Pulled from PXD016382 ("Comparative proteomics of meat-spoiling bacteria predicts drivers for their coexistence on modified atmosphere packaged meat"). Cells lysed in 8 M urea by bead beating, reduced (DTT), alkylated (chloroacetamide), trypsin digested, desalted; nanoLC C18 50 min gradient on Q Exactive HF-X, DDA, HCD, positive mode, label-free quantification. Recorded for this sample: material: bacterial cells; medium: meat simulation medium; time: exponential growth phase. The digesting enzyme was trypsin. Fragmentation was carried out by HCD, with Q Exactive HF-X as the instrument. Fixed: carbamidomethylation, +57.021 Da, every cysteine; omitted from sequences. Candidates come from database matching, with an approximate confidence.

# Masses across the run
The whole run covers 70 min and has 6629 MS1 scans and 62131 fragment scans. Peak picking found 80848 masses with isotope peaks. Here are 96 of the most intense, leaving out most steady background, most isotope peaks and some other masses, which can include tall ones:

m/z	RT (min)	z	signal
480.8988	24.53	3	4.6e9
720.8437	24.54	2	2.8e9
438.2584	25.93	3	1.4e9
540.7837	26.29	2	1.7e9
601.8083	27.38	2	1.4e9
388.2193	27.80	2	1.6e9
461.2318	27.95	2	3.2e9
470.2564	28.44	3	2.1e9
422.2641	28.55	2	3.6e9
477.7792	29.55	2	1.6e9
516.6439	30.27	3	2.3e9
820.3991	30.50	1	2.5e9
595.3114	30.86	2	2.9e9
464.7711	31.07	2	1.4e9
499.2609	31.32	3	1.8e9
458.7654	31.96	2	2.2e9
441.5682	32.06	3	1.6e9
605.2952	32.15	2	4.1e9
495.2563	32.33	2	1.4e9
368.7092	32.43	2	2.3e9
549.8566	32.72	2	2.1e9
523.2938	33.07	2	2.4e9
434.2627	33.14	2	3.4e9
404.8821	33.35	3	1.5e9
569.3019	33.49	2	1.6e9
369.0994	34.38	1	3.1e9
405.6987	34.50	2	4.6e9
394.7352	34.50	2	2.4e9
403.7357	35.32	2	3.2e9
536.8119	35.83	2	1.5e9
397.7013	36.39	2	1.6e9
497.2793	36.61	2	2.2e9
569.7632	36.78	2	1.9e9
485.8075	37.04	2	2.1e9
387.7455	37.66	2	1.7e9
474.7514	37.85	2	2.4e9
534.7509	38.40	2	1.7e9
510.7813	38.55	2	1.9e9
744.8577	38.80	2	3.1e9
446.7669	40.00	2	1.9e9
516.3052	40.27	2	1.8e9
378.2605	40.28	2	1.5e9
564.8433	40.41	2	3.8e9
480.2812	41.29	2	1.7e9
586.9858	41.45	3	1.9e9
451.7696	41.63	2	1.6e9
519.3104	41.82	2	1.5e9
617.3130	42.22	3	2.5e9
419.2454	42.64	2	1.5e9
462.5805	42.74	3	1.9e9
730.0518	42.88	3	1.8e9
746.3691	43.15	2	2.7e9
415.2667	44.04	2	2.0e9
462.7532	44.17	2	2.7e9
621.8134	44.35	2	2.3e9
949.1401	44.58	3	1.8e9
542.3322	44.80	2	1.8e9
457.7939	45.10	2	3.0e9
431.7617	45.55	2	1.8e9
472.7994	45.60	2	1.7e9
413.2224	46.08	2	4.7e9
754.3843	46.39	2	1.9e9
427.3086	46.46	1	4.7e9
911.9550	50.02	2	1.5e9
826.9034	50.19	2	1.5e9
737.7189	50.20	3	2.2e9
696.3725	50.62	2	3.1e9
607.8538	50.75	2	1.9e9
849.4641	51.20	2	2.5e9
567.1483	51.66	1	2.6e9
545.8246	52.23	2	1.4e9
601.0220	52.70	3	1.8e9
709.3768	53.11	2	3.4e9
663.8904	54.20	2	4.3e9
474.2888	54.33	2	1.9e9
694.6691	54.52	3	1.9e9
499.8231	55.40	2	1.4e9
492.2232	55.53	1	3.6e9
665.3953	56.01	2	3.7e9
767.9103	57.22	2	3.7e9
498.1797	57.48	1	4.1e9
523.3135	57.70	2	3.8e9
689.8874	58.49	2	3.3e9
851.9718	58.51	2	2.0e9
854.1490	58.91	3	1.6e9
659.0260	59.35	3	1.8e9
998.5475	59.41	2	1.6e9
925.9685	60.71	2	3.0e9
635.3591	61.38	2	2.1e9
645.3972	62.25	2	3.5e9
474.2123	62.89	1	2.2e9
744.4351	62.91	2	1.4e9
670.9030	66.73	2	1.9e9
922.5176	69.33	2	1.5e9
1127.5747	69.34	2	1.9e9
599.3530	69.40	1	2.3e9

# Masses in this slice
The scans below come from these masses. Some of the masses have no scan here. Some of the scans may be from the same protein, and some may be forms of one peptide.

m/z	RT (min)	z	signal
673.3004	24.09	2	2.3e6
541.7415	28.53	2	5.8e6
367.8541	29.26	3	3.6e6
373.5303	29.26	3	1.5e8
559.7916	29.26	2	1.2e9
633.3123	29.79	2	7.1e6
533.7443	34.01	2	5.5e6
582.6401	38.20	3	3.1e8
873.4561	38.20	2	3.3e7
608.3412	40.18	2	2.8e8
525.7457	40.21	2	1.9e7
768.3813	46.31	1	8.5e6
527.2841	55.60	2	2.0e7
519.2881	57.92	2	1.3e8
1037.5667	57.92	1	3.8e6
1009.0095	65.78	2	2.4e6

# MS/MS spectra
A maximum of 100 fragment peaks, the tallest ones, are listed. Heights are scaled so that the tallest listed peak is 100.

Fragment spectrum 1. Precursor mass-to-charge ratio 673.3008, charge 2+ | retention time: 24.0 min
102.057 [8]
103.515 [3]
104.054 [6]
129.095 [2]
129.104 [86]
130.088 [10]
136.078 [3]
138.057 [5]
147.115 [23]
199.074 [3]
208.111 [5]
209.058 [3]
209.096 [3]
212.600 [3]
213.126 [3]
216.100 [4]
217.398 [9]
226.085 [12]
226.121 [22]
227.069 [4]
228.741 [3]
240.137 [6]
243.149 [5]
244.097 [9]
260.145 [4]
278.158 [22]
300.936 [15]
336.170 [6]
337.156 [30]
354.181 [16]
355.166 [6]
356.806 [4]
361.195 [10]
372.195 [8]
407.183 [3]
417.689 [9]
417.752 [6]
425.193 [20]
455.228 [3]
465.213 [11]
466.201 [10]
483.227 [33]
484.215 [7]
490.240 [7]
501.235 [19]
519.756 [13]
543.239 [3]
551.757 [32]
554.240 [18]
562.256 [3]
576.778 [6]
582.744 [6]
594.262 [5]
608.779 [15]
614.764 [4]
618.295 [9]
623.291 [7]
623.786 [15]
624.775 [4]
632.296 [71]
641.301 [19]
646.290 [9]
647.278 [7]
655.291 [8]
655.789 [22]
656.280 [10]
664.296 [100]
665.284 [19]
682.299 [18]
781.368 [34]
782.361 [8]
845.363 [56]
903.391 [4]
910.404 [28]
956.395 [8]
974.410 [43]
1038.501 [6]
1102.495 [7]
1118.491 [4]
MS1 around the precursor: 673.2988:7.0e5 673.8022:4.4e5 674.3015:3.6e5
Matched peaks: none made
Peptide: unknown

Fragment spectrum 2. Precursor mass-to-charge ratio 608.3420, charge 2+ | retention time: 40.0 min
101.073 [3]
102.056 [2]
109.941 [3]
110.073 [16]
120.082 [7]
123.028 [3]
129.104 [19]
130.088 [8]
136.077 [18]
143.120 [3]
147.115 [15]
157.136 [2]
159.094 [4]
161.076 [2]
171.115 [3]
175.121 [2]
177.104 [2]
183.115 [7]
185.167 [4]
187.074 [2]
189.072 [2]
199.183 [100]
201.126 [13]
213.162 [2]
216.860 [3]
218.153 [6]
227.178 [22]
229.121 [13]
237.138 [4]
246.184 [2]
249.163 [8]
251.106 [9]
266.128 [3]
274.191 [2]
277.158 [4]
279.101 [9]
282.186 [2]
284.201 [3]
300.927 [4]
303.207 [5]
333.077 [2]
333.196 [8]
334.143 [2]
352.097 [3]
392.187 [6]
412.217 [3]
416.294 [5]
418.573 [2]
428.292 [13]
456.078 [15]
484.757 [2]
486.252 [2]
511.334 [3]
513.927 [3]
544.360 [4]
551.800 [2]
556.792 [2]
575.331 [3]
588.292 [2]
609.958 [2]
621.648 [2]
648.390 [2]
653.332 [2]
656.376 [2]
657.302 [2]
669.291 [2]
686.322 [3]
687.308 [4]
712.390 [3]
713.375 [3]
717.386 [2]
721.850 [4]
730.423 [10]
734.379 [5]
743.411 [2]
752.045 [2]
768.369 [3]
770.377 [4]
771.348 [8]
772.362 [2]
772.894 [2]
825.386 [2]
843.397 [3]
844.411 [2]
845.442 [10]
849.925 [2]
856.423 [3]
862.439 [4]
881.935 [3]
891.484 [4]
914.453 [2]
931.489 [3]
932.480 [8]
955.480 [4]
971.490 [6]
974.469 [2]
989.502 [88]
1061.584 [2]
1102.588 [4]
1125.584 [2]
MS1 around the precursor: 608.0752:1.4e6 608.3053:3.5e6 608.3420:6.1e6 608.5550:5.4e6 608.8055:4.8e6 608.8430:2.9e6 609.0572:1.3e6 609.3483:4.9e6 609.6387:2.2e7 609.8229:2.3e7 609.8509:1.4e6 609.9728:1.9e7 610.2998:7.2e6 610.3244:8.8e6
Matched peaks: y1 147.115, y2 246.184, y3 303.207, y4 416.294, y5 544.360, y7 730.423, y8 845.442, y9 932.480, y10 989.502, y11 1102.588, y11^2 551.800, b2 227.178, b3 284.201, y1-H2O 129.104, y1-NH3 130.088, y6-NH3 656.376, y10-H2O 971.490, y10-H2O^2 486.252, a2 199.183, int(IG-CO) 143.120, int(IG) 171.115, int(GE) 187.074, imm Q 101.073, imm E 102.056
Peptide: LIGSDGEQLGVK
ID confidence: firm, 99%
Alternatives: nothing close
From: Translation initiation factor IF-3 (infC, A0AAW9JWW7)

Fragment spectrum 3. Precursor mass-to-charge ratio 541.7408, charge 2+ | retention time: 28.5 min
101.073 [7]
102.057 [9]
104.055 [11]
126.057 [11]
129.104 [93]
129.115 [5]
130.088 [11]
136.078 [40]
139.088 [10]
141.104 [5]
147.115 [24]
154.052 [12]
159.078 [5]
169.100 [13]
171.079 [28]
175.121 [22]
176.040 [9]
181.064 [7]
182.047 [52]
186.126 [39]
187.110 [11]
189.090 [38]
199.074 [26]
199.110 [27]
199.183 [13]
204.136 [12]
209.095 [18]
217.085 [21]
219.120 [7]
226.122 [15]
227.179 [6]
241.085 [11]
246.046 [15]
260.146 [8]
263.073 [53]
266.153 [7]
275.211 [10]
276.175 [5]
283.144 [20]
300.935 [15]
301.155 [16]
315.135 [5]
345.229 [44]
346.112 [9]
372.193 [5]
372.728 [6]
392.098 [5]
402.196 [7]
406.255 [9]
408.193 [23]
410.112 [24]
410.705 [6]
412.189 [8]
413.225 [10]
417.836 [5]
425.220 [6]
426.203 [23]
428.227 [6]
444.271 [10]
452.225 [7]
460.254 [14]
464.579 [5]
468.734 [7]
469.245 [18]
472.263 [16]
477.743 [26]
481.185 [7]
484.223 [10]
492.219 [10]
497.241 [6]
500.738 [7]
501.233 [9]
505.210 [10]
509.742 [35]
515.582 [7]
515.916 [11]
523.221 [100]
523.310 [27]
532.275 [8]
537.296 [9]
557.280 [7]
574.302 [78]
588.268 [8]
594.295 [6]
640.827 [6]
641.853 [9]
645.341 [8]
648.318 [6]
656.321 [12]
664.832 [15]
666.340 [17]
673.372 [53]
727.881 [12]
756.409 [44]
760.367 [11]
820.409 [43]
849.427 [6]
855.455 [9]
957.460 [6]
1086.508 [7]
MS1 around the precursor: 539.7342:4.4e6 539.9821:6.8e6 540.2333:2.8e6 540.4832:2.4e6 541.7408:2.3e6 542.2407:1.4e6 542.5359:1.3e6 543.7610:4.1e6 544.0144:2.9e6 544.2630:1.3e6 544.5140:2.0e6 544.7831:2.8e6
Matched peaks: y1 175.121, y3 345.229, y4 460.254, y5 574.302, y6 673.372, y7 820.409, y7^2 410.705, y8^2 484.223, b2 263.073, b3 410.112, y5-NH3 557.280, y7-CH4SO 756.409, y7-NH3^2 402.196, y8-CH4SO^2 452.225, b2-CH4SO 199.074, b3-CH4SO 346.112, b3-H2O 392.098, prec-CH4SO^2 509.742, imm M 104.055, imm R 129.115
Peptide: DM[+15.9949]M[+15.9949]VNDGIR
ID confidence: firm, 99%
Alternatives: nothing close
From: Translation initiation factor IF-3 (infC, A0AAW9JWW7)

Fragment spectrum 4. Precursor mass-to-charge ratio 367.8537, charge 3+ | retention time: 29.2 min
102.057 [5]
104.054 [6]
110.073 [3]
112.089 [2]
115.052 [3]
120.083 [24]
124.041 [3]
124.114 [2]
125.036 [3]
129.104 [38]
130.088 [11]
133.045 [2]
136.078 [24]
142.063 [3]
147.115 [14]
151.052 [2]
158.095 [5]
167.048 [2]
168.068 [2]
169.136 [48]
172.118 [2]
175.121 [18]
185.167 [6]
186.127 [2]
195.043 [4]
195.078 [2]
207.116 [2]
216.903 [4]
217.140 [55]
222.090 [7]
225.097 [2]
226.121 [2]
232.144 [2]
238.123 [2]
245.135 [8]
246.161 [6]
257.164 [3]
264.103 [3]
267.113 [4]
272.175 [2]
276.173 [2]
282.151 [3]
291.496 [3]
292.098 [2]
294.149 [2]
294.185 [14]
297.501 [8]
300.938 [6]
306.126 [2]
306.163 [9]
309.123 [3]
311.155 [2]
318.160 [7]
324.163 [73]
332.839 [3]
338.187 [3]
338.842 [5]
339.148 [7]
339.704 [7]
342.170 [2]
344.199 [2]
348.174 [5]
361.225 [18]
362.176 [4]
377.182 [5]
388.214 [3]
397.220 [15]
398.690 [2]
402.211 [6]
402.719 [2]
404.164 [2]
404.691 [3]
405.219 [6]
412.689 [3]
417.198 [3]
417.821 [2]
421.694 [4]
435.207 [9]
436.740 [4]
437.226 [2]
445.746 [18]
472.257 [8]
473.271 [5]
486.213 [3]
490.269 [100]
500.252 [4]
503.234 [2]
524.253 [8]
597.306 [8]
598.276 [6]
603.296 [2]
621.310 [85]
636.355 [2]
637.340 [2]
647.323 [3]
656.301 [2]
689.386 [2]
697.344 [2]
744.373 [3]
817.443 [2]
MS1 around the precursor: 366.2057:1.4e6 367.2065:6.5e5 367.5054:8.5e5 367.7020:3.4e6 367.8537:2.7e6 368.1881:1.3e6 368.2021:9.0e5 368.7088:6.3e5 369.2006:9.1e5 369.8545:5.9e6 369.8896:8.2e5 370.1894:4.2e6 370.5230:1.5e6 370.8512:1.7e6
Matched peaks: y1 147.115, y2 294.185, y5^2 339.704, y6^2 397.220, y7^2 445.746, y7^3 297.501, b3 309.123, b7^2 404.691, y1-H2O 129.104, y1-NH3 130.088, y2-H2O 276.173, y3-H2O 405.219, y6-H2O^2 388.214, y7-H2O^2 436.740, b2-NH3 195.043, b3-NH3 292.098, prec-NH3^3 362.176, imm E 102.057, imm R-NH3 112.089, imm F 120.083
Peptide: NN[-17.0265]PDRVEFK
ID confidence: tentative, 45%
Alternatives: N[-17.0265]NPDRVEFK - speculative, 30%
The site of the modification is ambiguous.
From: Large ribosomal subunit protein bL33 (rpmG, A0AAW9K7I7), if the peptide is right

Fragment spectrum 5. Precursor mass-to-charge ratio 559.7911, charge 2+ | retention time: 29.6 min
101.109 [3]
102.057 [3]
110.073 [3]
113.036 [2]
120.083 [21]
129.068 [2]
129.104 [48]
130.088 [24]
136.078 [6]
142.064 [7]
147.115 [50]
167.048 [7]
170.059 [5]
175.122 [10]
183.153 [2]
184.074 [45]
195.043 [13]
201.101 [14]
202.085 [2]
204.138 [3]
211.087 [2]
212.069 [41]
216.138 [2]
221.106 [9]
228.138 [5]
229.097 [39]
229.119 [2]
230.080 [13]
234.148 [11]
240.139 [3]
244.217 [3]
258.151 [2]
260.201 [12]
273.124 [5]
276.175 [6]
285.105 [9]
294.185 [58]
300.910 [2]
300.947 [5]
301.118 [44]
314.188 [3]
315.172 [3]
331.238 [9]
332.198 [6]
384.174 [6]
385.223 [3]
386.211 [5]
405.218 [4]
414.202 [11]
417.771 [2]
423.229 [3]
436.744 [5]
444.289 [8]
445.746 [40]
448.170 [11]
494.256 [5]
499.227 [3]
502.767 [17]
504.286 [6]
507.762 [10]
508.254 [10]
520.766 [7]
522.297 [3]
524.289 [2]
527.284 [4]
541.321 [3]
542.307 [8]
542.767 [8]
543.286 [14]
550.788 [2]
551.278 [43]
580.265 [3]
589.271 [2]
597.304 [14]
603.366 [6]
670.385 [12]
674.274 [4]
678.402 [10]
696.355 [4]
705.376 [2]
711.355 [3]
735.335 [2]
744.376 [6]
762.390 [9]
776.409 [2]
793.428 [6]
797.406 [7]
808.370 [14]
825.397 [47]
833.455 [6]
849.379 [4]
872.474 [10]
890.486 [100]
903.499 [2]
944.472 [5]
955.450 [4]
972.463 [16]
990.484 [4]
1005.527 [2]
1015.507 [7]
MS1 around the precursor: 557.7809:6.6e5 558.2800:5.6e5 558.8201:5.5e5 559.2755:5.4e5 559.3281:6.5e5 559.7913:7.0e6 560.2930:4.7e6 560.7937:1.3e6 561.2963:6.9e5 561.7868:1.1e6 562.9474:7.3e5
Matched peaks: y1 147.115, y2 294.185, y3 423.229, y4 522.297, y5 678.402, y6 793.428, y7 890.486, y7^2 445.746, y8^2 502.767, b2 229.097, b6 696.355, b7 825.397, b8 972.463, y1-H2O 129.104, y1-NH3 130.088, y2-H2O 276.175, y3-H2O 405.218, y4-H2O 504.286, y6-NH3 776.409, y7-H2O 872.474, y7-H2O^2 436.744, y8-NH3^2 494.256, b2-H2O 211.087, b2-NH3 212.069, b7-NH3 808.370, a2 201.101, a7 797.406, a8 944.472, prec-H2O^2 550.788, prec-NH3^2 551.278, int(VE) 229.119, int(RVE) 385.223, int(PDRVE) 597.304, int(PDRVEF) 744.376, imm K 101.109, imm E 102.057, imm F 120.083
Peptide: NNPDRVEFK
ID confidence: firm, 99%
Alternatives: nothing close
From: Large ribosomal subunit protein bL33 (rpmG, A0AAW9K7I7)

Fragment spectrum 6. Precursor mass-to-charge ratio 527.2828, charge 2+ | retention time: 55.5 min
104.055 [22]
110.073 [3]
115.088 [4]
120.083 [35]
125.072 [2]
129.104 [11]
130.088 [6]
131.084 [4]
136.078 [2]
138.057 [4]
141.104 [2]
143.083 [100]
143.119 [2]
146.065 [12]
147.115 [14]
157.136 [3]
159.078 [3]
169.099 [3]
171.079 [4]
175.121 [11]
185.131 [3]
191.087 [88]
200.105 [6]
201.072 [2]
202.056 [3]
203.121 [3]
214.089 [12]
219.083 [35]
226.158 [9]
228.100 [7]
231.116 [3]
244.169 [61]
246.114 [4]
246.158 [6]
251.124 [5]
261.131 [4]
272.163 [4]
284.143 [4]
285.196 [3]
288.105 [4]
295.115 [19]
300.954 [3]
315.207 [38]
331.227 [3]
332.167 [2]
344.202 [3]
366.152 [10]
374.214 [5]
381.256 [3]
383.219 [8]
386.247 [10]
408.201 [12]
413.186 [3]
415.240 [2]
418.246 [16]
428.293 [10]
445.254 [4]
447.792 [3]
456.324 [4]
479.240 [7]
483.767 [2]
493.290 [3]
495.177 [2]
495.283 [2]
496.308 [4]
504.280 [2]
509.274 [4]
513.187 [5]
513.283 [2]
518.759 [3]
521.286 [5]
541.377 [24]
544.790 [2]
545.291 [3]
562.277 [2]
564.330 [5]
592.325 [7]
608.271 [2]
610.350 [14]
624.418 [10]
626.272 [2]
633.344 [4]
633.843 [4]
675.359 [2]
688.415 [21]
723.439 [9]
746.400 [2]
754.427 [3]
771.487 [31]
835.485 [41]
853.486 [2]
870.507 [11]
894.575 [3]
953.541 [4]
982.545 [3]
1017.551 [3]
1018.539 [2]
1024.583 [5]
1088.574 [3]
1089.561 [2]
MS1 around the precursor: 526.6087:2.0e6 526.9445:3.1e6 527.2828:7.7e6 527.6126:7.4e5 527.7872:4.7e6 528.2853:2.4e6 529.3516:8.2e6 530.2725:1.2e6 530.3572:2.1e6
Matched peaks: y1 147.115, y2 244.169, y3 315.207, y4 428.293, y5 541.377, y6 688.415, y7 835.485, y7^2 418.246, y8^2 483.767, b2 219.083, b3 366.152, b4 513.187, b5 626.272, y1-H2O 129.104, y1-NH3 130.088, y2-H2O 226.158, y6-CH4SO 624.418, y7-CH4SO 771.487, y7-CH4SO^2 386.247, b2-H2O 201.072, b4-H2O 495.177, b5-CH4SO 562.277, b5-H2O 608.271, b6-CH4SO 675.359, b7-CH4SO 746.400, a2 191.087, prec-CH4SO^2 495.283, int(AP-CO) 141.104, int(LA-CO) 157.136, int(AP) 169.099, int(LA) 185.131, int(M[+15.9949]L) 261.131, int(FM[+15.9949]) 295.115, int(M[+15.9949]LL) 374.214, int(FM[+15.9949]L) 408.201, int(M[+15.9949]LLA) 445.254, int(FM[+15.9949]LL) 521.286, imm M 104.055, imm F 120.083
Peptide: SMFM[+15.9949]LLAPK
ID confidence: firm, 99%
Alternatives: nothing close
From: Translation initiation factor IF-3 (infC, A0AAW9JWW7)

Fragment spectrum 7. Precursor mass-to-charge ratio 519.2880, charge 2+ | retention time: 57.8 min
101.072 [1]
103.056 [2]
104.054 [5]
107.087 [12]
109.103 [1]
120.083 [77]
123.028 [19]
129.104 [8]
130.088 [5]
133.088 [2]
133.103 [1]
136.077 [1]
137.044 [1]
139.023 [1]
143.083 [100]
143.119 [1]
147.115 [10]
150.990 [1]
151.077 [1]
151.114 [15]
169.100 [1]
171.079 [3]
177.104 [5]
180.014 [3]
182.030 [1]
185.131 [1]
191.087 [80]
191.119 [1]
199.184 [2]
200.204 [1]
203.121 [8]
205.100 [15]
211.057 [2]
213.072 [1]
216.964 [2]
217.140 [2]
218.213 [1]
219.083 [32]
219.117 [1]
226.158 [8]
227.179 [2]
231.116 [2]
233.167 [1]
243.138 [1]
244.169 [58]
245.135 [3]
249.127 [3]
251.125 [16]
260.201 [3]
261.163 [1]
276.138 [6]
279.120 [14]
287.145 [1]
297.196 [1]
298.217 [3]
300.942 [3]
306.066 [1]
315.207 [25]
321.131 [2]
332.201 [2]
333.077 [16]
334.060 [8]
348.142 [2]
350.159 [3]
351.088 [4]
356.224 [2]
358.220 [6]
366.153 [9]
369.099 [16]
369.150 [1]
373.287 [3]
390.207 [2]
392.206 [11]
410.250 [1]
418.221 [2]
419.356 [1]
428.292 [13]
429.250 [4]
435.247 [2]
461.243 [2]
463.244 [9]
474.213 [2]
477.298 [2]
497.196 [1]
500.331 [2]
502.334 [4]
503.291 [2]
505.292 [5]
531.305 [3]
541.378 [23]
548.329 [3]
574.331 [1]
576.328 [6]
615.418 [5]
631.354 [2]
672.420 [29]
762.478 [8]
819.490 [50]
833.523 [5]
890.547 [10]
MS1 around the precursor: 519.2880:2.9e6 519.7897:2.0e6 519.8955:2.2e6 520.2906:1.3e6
Compared with scan 6, the neutral mass is about 15.99 Da lighter. Recurring here: that scan's b2, b3, y1, y2, y3, y4 and y5. Moved by the same mass, divided by the ion's charge: scan 6's b4 to 497.196, y6 to 672.420, y7 to 819.490, y7^2 to 410.250.
Matched peaks: y1 147.115, y2 244.169, y3 315.207, y4 428.292, y5 541.378, y6 672.420, y7 819.490, y7^2 410.250, b2 219.083, b3 366.153, b4 497.196, y1-H2O 129.104, y1-NH3 130.088, y2-H2O 226.158, y3-H2O 297.196, b3-H2O 348.142, a2 191.087, int(AP) 169.100, int(LA) 185.131, int(LL-CO) 199.184, int(ML-CO) 217.140, int(LL) 227.179, int(ML) 245.135, int(MF-CO) 251.125, int(MF) 279.120, int(LLA) 298.217, int(MLL) 358.220, int(FML) 392.206, int(FMLL) 505.292, imm M 104.054, imm F 120.083
Peptide: SMFMLLAPK
ID confidence: firm, 99%
Alternatives: nothing close
From: Translation initiation factor IF-3 (infC, A0AAW9JWW7)
Probable co-eluting peptide: FGAFIEIIK [z=2] - b2 205.100, y2 260.201, b3 276.138, y3 373.287, y5 615.418, y7 833.523, y8 890.547

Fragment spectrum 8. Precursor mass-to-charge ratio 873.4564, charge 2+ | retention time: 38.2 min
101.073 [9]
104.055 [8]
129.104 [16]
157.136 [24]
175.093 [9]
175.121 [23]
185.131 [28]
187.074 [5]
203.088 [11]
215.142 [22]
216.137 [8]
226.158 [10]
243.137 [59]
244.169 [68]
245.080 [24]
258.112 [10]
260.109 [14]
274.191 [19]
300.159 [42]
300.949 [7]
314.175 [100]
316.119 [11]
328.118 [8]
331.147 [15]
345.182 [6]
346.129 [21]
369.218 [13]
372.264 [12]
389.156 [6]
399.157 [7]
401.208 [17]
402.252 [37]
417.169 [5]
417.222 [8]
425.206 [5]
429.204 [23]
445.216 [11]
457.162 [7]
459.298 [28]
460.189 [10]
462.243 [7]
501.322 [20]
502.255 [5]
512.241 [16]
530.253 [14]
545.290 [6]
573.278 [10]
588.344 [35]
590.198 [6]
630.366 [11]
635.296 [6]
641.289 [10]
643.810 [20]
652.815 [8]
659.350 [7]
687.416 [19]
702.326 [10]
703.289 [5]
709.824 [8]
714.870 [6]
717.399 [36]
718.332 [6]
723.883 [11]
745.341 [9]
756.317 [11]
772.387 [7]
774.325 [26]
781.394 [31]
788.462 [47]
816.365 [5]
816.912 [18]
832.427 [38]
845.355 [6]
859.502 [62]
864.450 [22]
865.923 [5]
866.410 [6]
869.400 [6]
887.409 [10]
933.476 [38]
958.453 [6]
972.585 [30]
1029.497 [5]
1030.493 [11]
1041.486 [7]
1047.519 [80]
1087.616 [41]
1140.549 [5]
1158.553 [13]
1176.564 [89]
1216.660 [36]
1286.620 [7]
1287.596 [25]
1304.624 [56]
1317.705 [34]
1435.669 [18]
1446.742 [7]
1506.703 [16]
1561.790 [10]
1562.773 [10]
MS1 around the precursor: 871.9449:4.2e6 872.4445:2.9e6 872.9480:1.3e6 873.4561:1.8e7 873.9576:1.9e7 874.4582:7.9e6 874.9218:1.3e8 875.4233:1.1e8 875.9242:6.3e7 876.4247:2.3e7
Matched peaks: y2 244.169, y3 372.264, y4 459.298, y5 588.344, y6 687.416, y7 788.462, y8 859.502, y9 972.585, y10 1087.616, y11 1216.660, y12 1317.705, y12^2 659.350, y13 1446.742, y13^2 723.883, y14 1561.790, y14^2 781.394, y15^2 816.912, b2 185.131, b3 300.159, b4 429.204, b5 530.253, b7 774.325, b8 887.409, b9 958.453, y1-H2O 129.104, y2-H2O 226.158, y13-H2O^2 714.870, y14-H2O^2 772.387, b5-H2O 512.241, b6-H2O 641.289, b7-H2O 756.317, b8-H2O 869.400, b10-H2O 1041.486, b11-H2O 1140.549, a2 157.136, a4 401.208, a5 502.255, prec-H2O^2 864.450, int(AD) 187.074, int(SK) 216.137, int(DE) 245.080, int(ADE) 316.119, int(DET-H2O) 328.118, int(ESK) 345.182, int(DET) 346.129, int(ADET) 417.169
Peptide: LADETEDLATVESKPK
ID confidence: firm, 99%
Alternatives: nothing close
From: Translation initiation factor IF-3 (infC, A0AAW9JWW7)

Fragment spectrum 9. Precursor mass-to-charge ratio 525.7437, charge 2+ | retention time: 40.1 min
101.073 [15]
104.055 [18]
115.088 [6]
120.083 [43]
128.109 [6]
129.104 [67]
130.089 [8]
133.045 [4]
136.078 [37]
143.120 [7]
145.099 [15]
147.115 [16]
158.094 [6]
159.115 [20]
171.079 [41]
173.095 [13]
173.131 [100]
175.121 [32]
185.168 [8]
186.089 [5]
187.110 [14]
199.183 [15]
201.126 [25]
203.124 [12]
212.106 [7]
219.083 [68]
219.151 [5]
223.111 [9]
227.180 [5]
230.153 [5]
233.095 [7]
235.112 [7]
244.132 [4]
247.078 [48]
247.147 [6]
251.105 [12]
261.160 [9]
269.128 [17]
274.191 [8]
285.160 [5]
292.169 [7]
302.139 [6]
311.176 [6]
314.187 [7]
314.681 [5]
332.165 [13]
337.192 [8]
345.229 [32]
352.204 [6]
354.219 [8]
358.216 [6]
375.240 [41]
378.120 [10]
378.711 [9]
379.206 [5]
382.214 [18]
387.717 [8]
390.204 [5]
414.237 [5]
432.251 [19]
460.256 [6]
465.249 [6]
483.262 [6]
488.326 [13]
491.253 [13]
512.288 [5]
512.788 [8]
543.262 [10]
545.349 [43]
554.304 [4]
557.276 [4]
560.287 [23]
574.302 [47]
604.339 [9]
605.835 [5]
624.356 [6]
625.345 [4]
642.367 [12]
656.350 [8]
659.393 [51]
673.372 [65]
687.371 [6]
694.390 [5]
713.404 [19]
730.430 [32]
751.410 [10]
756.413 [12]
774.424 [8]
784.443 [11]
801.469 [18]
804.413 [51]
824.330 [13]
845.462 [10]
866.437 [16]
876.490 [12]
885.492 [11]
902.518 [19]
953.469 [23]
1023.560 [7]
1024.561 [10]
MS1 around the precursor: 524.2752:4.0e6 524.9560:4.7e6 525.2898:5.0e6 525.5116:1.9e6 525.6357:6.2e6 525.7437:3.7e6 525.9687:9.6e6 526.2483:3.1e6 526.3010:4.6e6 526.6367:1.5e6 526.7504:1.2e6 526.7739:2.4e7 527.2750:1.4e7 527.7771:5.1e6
Compared with scan 3, the neutral mass is about 31.99 Da lighter. The peaks in common include that scan's y1, y3, y4, y5 and y6. Moved by the same mass: scan 3's b3 to 378.120.
Matched peaks: y1 175.121, y3 345.229, y4 460.256, y5 574.302, y6 673.372, y6^2 337.192, y7 804.413, b2 247.078, b3 378.120, y1-NH3 158.094, y5-NH3 557.276, y6-NH3 656.350, a2 219.083, imm M 104.055
Peptide: DMMVNDGIR
ID confidence: good, 90%
Alternatives: nothing close
From: Translation initiation factor IF-3 (infC, A0AAW9JWW7)

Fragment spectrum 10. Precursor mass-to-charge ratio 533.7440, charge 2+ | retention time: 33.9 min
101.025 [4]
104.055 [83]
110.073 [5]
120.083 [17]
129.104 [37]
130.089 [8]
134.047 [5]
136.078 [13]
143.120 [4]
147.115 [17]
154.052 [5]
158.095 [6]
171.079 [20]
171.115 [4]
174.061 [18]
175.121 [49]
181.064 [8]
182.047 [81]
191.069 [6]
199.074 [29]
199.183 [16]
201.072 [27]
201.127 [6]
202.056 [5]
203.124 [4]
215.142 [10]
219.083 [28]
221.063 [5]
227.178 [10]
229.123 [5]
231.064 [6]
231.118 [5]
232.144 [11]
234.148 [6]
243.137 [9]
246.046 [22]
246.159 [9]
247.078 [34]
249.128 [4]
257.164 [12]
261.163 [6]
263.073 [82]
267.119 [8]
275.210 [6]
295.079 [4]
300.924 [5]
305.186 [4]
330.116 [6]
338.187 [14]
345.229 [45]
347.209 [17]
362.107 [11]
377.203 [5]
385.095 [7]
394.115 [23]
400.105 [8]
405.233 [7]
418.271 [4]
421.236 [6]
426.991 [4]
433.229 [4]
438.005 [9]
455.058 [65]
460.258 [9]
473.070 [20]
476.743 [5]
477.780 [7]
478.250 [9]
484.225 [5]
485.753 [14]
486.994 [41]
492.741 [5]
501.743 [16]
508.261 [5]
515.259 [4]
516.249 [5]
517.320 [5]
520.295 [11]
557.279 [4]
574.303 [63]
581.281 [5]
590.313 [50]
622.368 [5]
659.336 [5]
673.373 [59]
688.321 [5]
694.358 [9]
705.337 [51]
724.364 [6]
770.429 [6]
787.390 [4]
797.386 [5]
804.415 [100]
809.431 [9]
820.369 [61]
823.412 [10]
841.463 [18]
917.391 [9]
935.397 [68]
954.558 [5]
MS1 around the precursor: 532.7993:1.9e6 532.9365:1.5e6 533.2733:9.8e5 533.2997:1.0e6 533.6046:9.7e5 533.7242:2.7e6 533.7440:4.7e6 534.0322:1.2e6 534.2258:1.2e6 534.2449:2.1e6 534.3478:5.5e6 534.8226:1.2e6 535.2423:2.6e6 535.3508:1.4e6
Against scan 3, this peptide measures about 15.99 Da lighter. Shared peaks include that scan's b2, y1, y3, y4, y5 and y6. Moved by the same mass: scan 3's b3 to 394.115, y7 to 804.415.
Matched peaks: y1 175.121, y3 345.229, y4 460.258, y5 574.303, y6 673.373, y7 804.415, b2 263.073, b3 394.115, y1-NH3 158.095, y5-NH3 557.279, y7-NH3 787.390, b2-CH4SO 199.074, b3-CH4SO 330.116, prec-CH4SO^2 501.743, imm M 104.055
Peptide: DM[+15.9949]MVNDGIR
ID confidence: firm, 99%
Alternatives: nothing close
From: Translation initiation factor IF-3 (infC, A0AAW9JWW7)

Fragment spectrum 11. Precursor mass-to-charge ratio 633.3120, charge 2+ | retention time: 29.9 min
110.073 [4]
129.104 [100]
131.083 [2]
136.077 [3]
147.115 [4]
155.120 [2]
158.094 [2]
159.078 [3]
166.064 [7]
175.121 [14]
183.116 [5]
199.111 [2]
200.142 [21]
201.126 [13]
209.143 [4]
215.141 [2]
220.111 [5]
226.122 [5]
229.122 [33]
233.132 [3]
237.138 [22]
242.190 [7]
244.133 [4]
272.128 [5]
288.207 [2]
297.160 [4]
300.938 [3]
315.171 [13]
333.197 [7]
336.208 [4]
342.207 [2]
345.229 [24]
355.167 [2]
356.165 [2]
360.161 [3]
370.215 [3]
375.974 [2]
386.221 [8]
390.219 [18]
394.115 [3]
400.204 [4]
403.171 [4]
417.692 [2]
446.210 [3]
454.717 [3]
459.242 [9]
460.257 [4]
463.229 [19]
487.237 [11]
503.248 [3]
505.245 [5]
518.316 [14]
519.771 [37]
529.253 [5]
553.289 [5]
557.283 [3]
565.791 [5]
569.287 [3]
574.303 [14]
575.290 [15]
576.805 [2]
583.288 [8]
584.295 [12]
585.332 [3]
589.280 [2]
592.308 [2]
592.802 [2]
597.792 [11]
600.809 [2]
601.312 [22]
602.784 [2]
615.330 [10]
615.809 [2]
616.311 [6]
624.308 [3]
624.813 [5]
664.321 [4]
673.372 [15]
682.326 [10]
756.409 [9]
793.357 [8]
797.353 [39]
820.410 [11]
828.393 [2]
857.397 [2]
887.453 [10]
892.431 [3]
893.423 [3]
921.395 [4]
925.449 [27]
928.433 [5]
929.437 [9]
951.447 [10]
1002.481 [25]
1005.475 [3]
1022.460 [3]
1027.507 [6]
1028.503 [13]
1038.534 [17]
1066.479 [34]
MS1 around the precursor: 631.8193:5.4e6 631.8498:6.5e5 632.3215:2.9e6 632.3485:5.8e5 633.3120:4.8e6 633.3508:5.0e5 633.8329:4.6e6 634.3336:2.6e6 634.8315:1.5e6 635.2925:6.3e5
Against scan 3, this peptide measures about 183.14 Da heavier. The peaks in common include that scan's y1, y3, y4, y5, y6 and y7. Moved by the same mass: that scan's b2 to 446.210 (b4 here).
Matched peaks: y1 175.121, y2 288.207, y3 345.229, y4 460.257, y5 574.303, y6 673.372, y7 820.410, y8 951.447, y9 1066.479, y10^2 597.792, b2 200.142, b3 315.171, b4 446.210, b8 921.395, y1-NH3 158.094, y7-CH4SO 756.409, y8-CH4SO 887.453, y9-CH4SO 1002.481, y10-CH4SO^2 565.791, y10-NH3^2 589.280, b2-NH3 183.116, b3-H2O 297.160, b5-CH4SO 529.253, b8-CH4SO 857.397, b10-CH4SO 1027.507, prec-CH4SO^2 601.312, prec-H2O^2 624.308, int(DMM[+15.9949]) 394.115
Peptide: AKDMM[+15.9949]VNDGIR
ID confidence: firm, 98%
Alternatives: nothing close
From: Translation initiation factor IF-3 (infC, A0AAW9JWW7)

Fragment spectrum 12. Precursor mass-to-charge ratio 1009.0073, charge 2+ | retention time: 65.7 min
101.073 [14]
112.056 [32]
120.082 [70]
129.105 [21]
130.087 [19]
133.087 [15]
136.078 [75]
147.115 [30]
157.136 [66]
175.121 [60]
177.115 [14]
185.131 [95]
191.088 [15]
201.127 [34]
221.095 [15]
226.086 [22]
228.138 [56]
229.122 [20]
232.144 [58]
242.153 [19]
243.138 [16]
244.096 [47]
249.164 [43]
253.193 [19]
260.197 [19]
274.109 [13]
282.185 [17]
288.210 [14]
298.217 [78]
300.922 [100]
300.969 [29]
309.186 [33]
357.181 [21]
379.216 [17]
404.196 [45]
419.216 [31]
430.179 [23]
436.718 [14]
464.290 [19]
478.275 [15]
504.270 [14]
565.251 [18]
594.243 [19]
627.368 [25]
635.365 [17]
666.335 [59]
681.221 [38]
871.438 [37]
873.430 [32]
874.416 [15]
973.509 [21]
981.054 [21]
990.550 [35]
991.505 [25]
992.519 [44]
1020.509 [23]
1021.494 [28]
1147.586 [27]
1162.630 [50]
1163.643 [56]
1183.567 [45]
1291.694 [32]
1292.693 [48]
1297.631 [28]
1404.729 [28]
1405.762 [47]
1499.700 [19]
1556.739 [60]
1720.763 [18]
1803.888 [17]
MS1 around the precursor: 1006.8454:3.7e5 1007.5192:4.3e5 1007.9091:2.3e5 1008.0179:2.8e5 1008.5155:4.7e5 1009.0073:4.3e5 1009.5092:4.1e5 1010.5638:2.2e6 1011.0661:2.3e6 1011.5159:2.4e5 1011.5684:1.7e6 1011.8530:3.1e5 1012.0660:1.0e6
Matched peaks: y1 147.115, y2 260.197, y4 464.290, y5 627.368, y7 873.430, y8 1020.509, y9 1183.567, y12 1499.700, y13 1556.739, b2 185.131, b3 298.217, y1-H2O 129.105, y1-NH3 130.087, a2 157.136, imm F 120.082, imm Y 136.078
Peptide: AILYGTTNYFMDYFGLK
ID confidence: firm, 99%
Alternatives: nothing close
From: Segregation and condensation protein B (scpB, A0AAW9JUC5)

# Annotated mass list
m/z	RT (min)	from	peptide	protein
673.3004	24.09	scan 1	unknown	-
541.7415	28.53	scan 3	DM[+15.9949]M[+15.9949]VNDGIR	infC
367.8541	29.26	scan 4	NN[-17.0265]PDRVEFK (only a guess)	rpmG, if the peptide is right
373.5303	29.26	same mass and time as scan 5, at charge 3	NNPDRVEFK	rpmG
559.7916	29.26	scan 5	NNPDRVEFK	rpmG
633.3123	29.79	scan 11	AKDMM[+15.9949]VNDGIR	infC
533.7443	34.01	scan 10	DM[+15.9949]MVNDGIR	infC
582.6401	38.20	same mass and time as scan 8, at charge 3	LADETEDLATVESKPK	infC
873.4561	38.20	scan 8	LADETEDLATVESKPK	infC
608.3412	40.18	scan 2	LIGSDGEQLGVK	infC
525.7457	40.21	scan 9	DMMVNDGIR	infC
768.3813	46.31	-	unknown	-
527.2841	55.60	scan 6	SMFM[+15.9949]LLAPK	infC
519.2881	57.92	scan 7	SMFMLLAPK	infC
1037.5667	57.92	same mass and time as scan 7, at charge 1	SMFMLLAPK	infC
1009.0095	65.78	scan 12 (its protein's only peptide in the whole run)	AILYGTTNYFMDYFGLK	scpB (rests on one peptide)

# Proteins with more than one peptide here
- Scans 2, 3, 6, 7, 8, 9, 10 and 11: 5 peptides of Translation initiation factor IF-3 (infC, A0AAW9JWW7). These scans cover residues 4-14, 20-31, 142-157 and 162-170 of its 173 residues.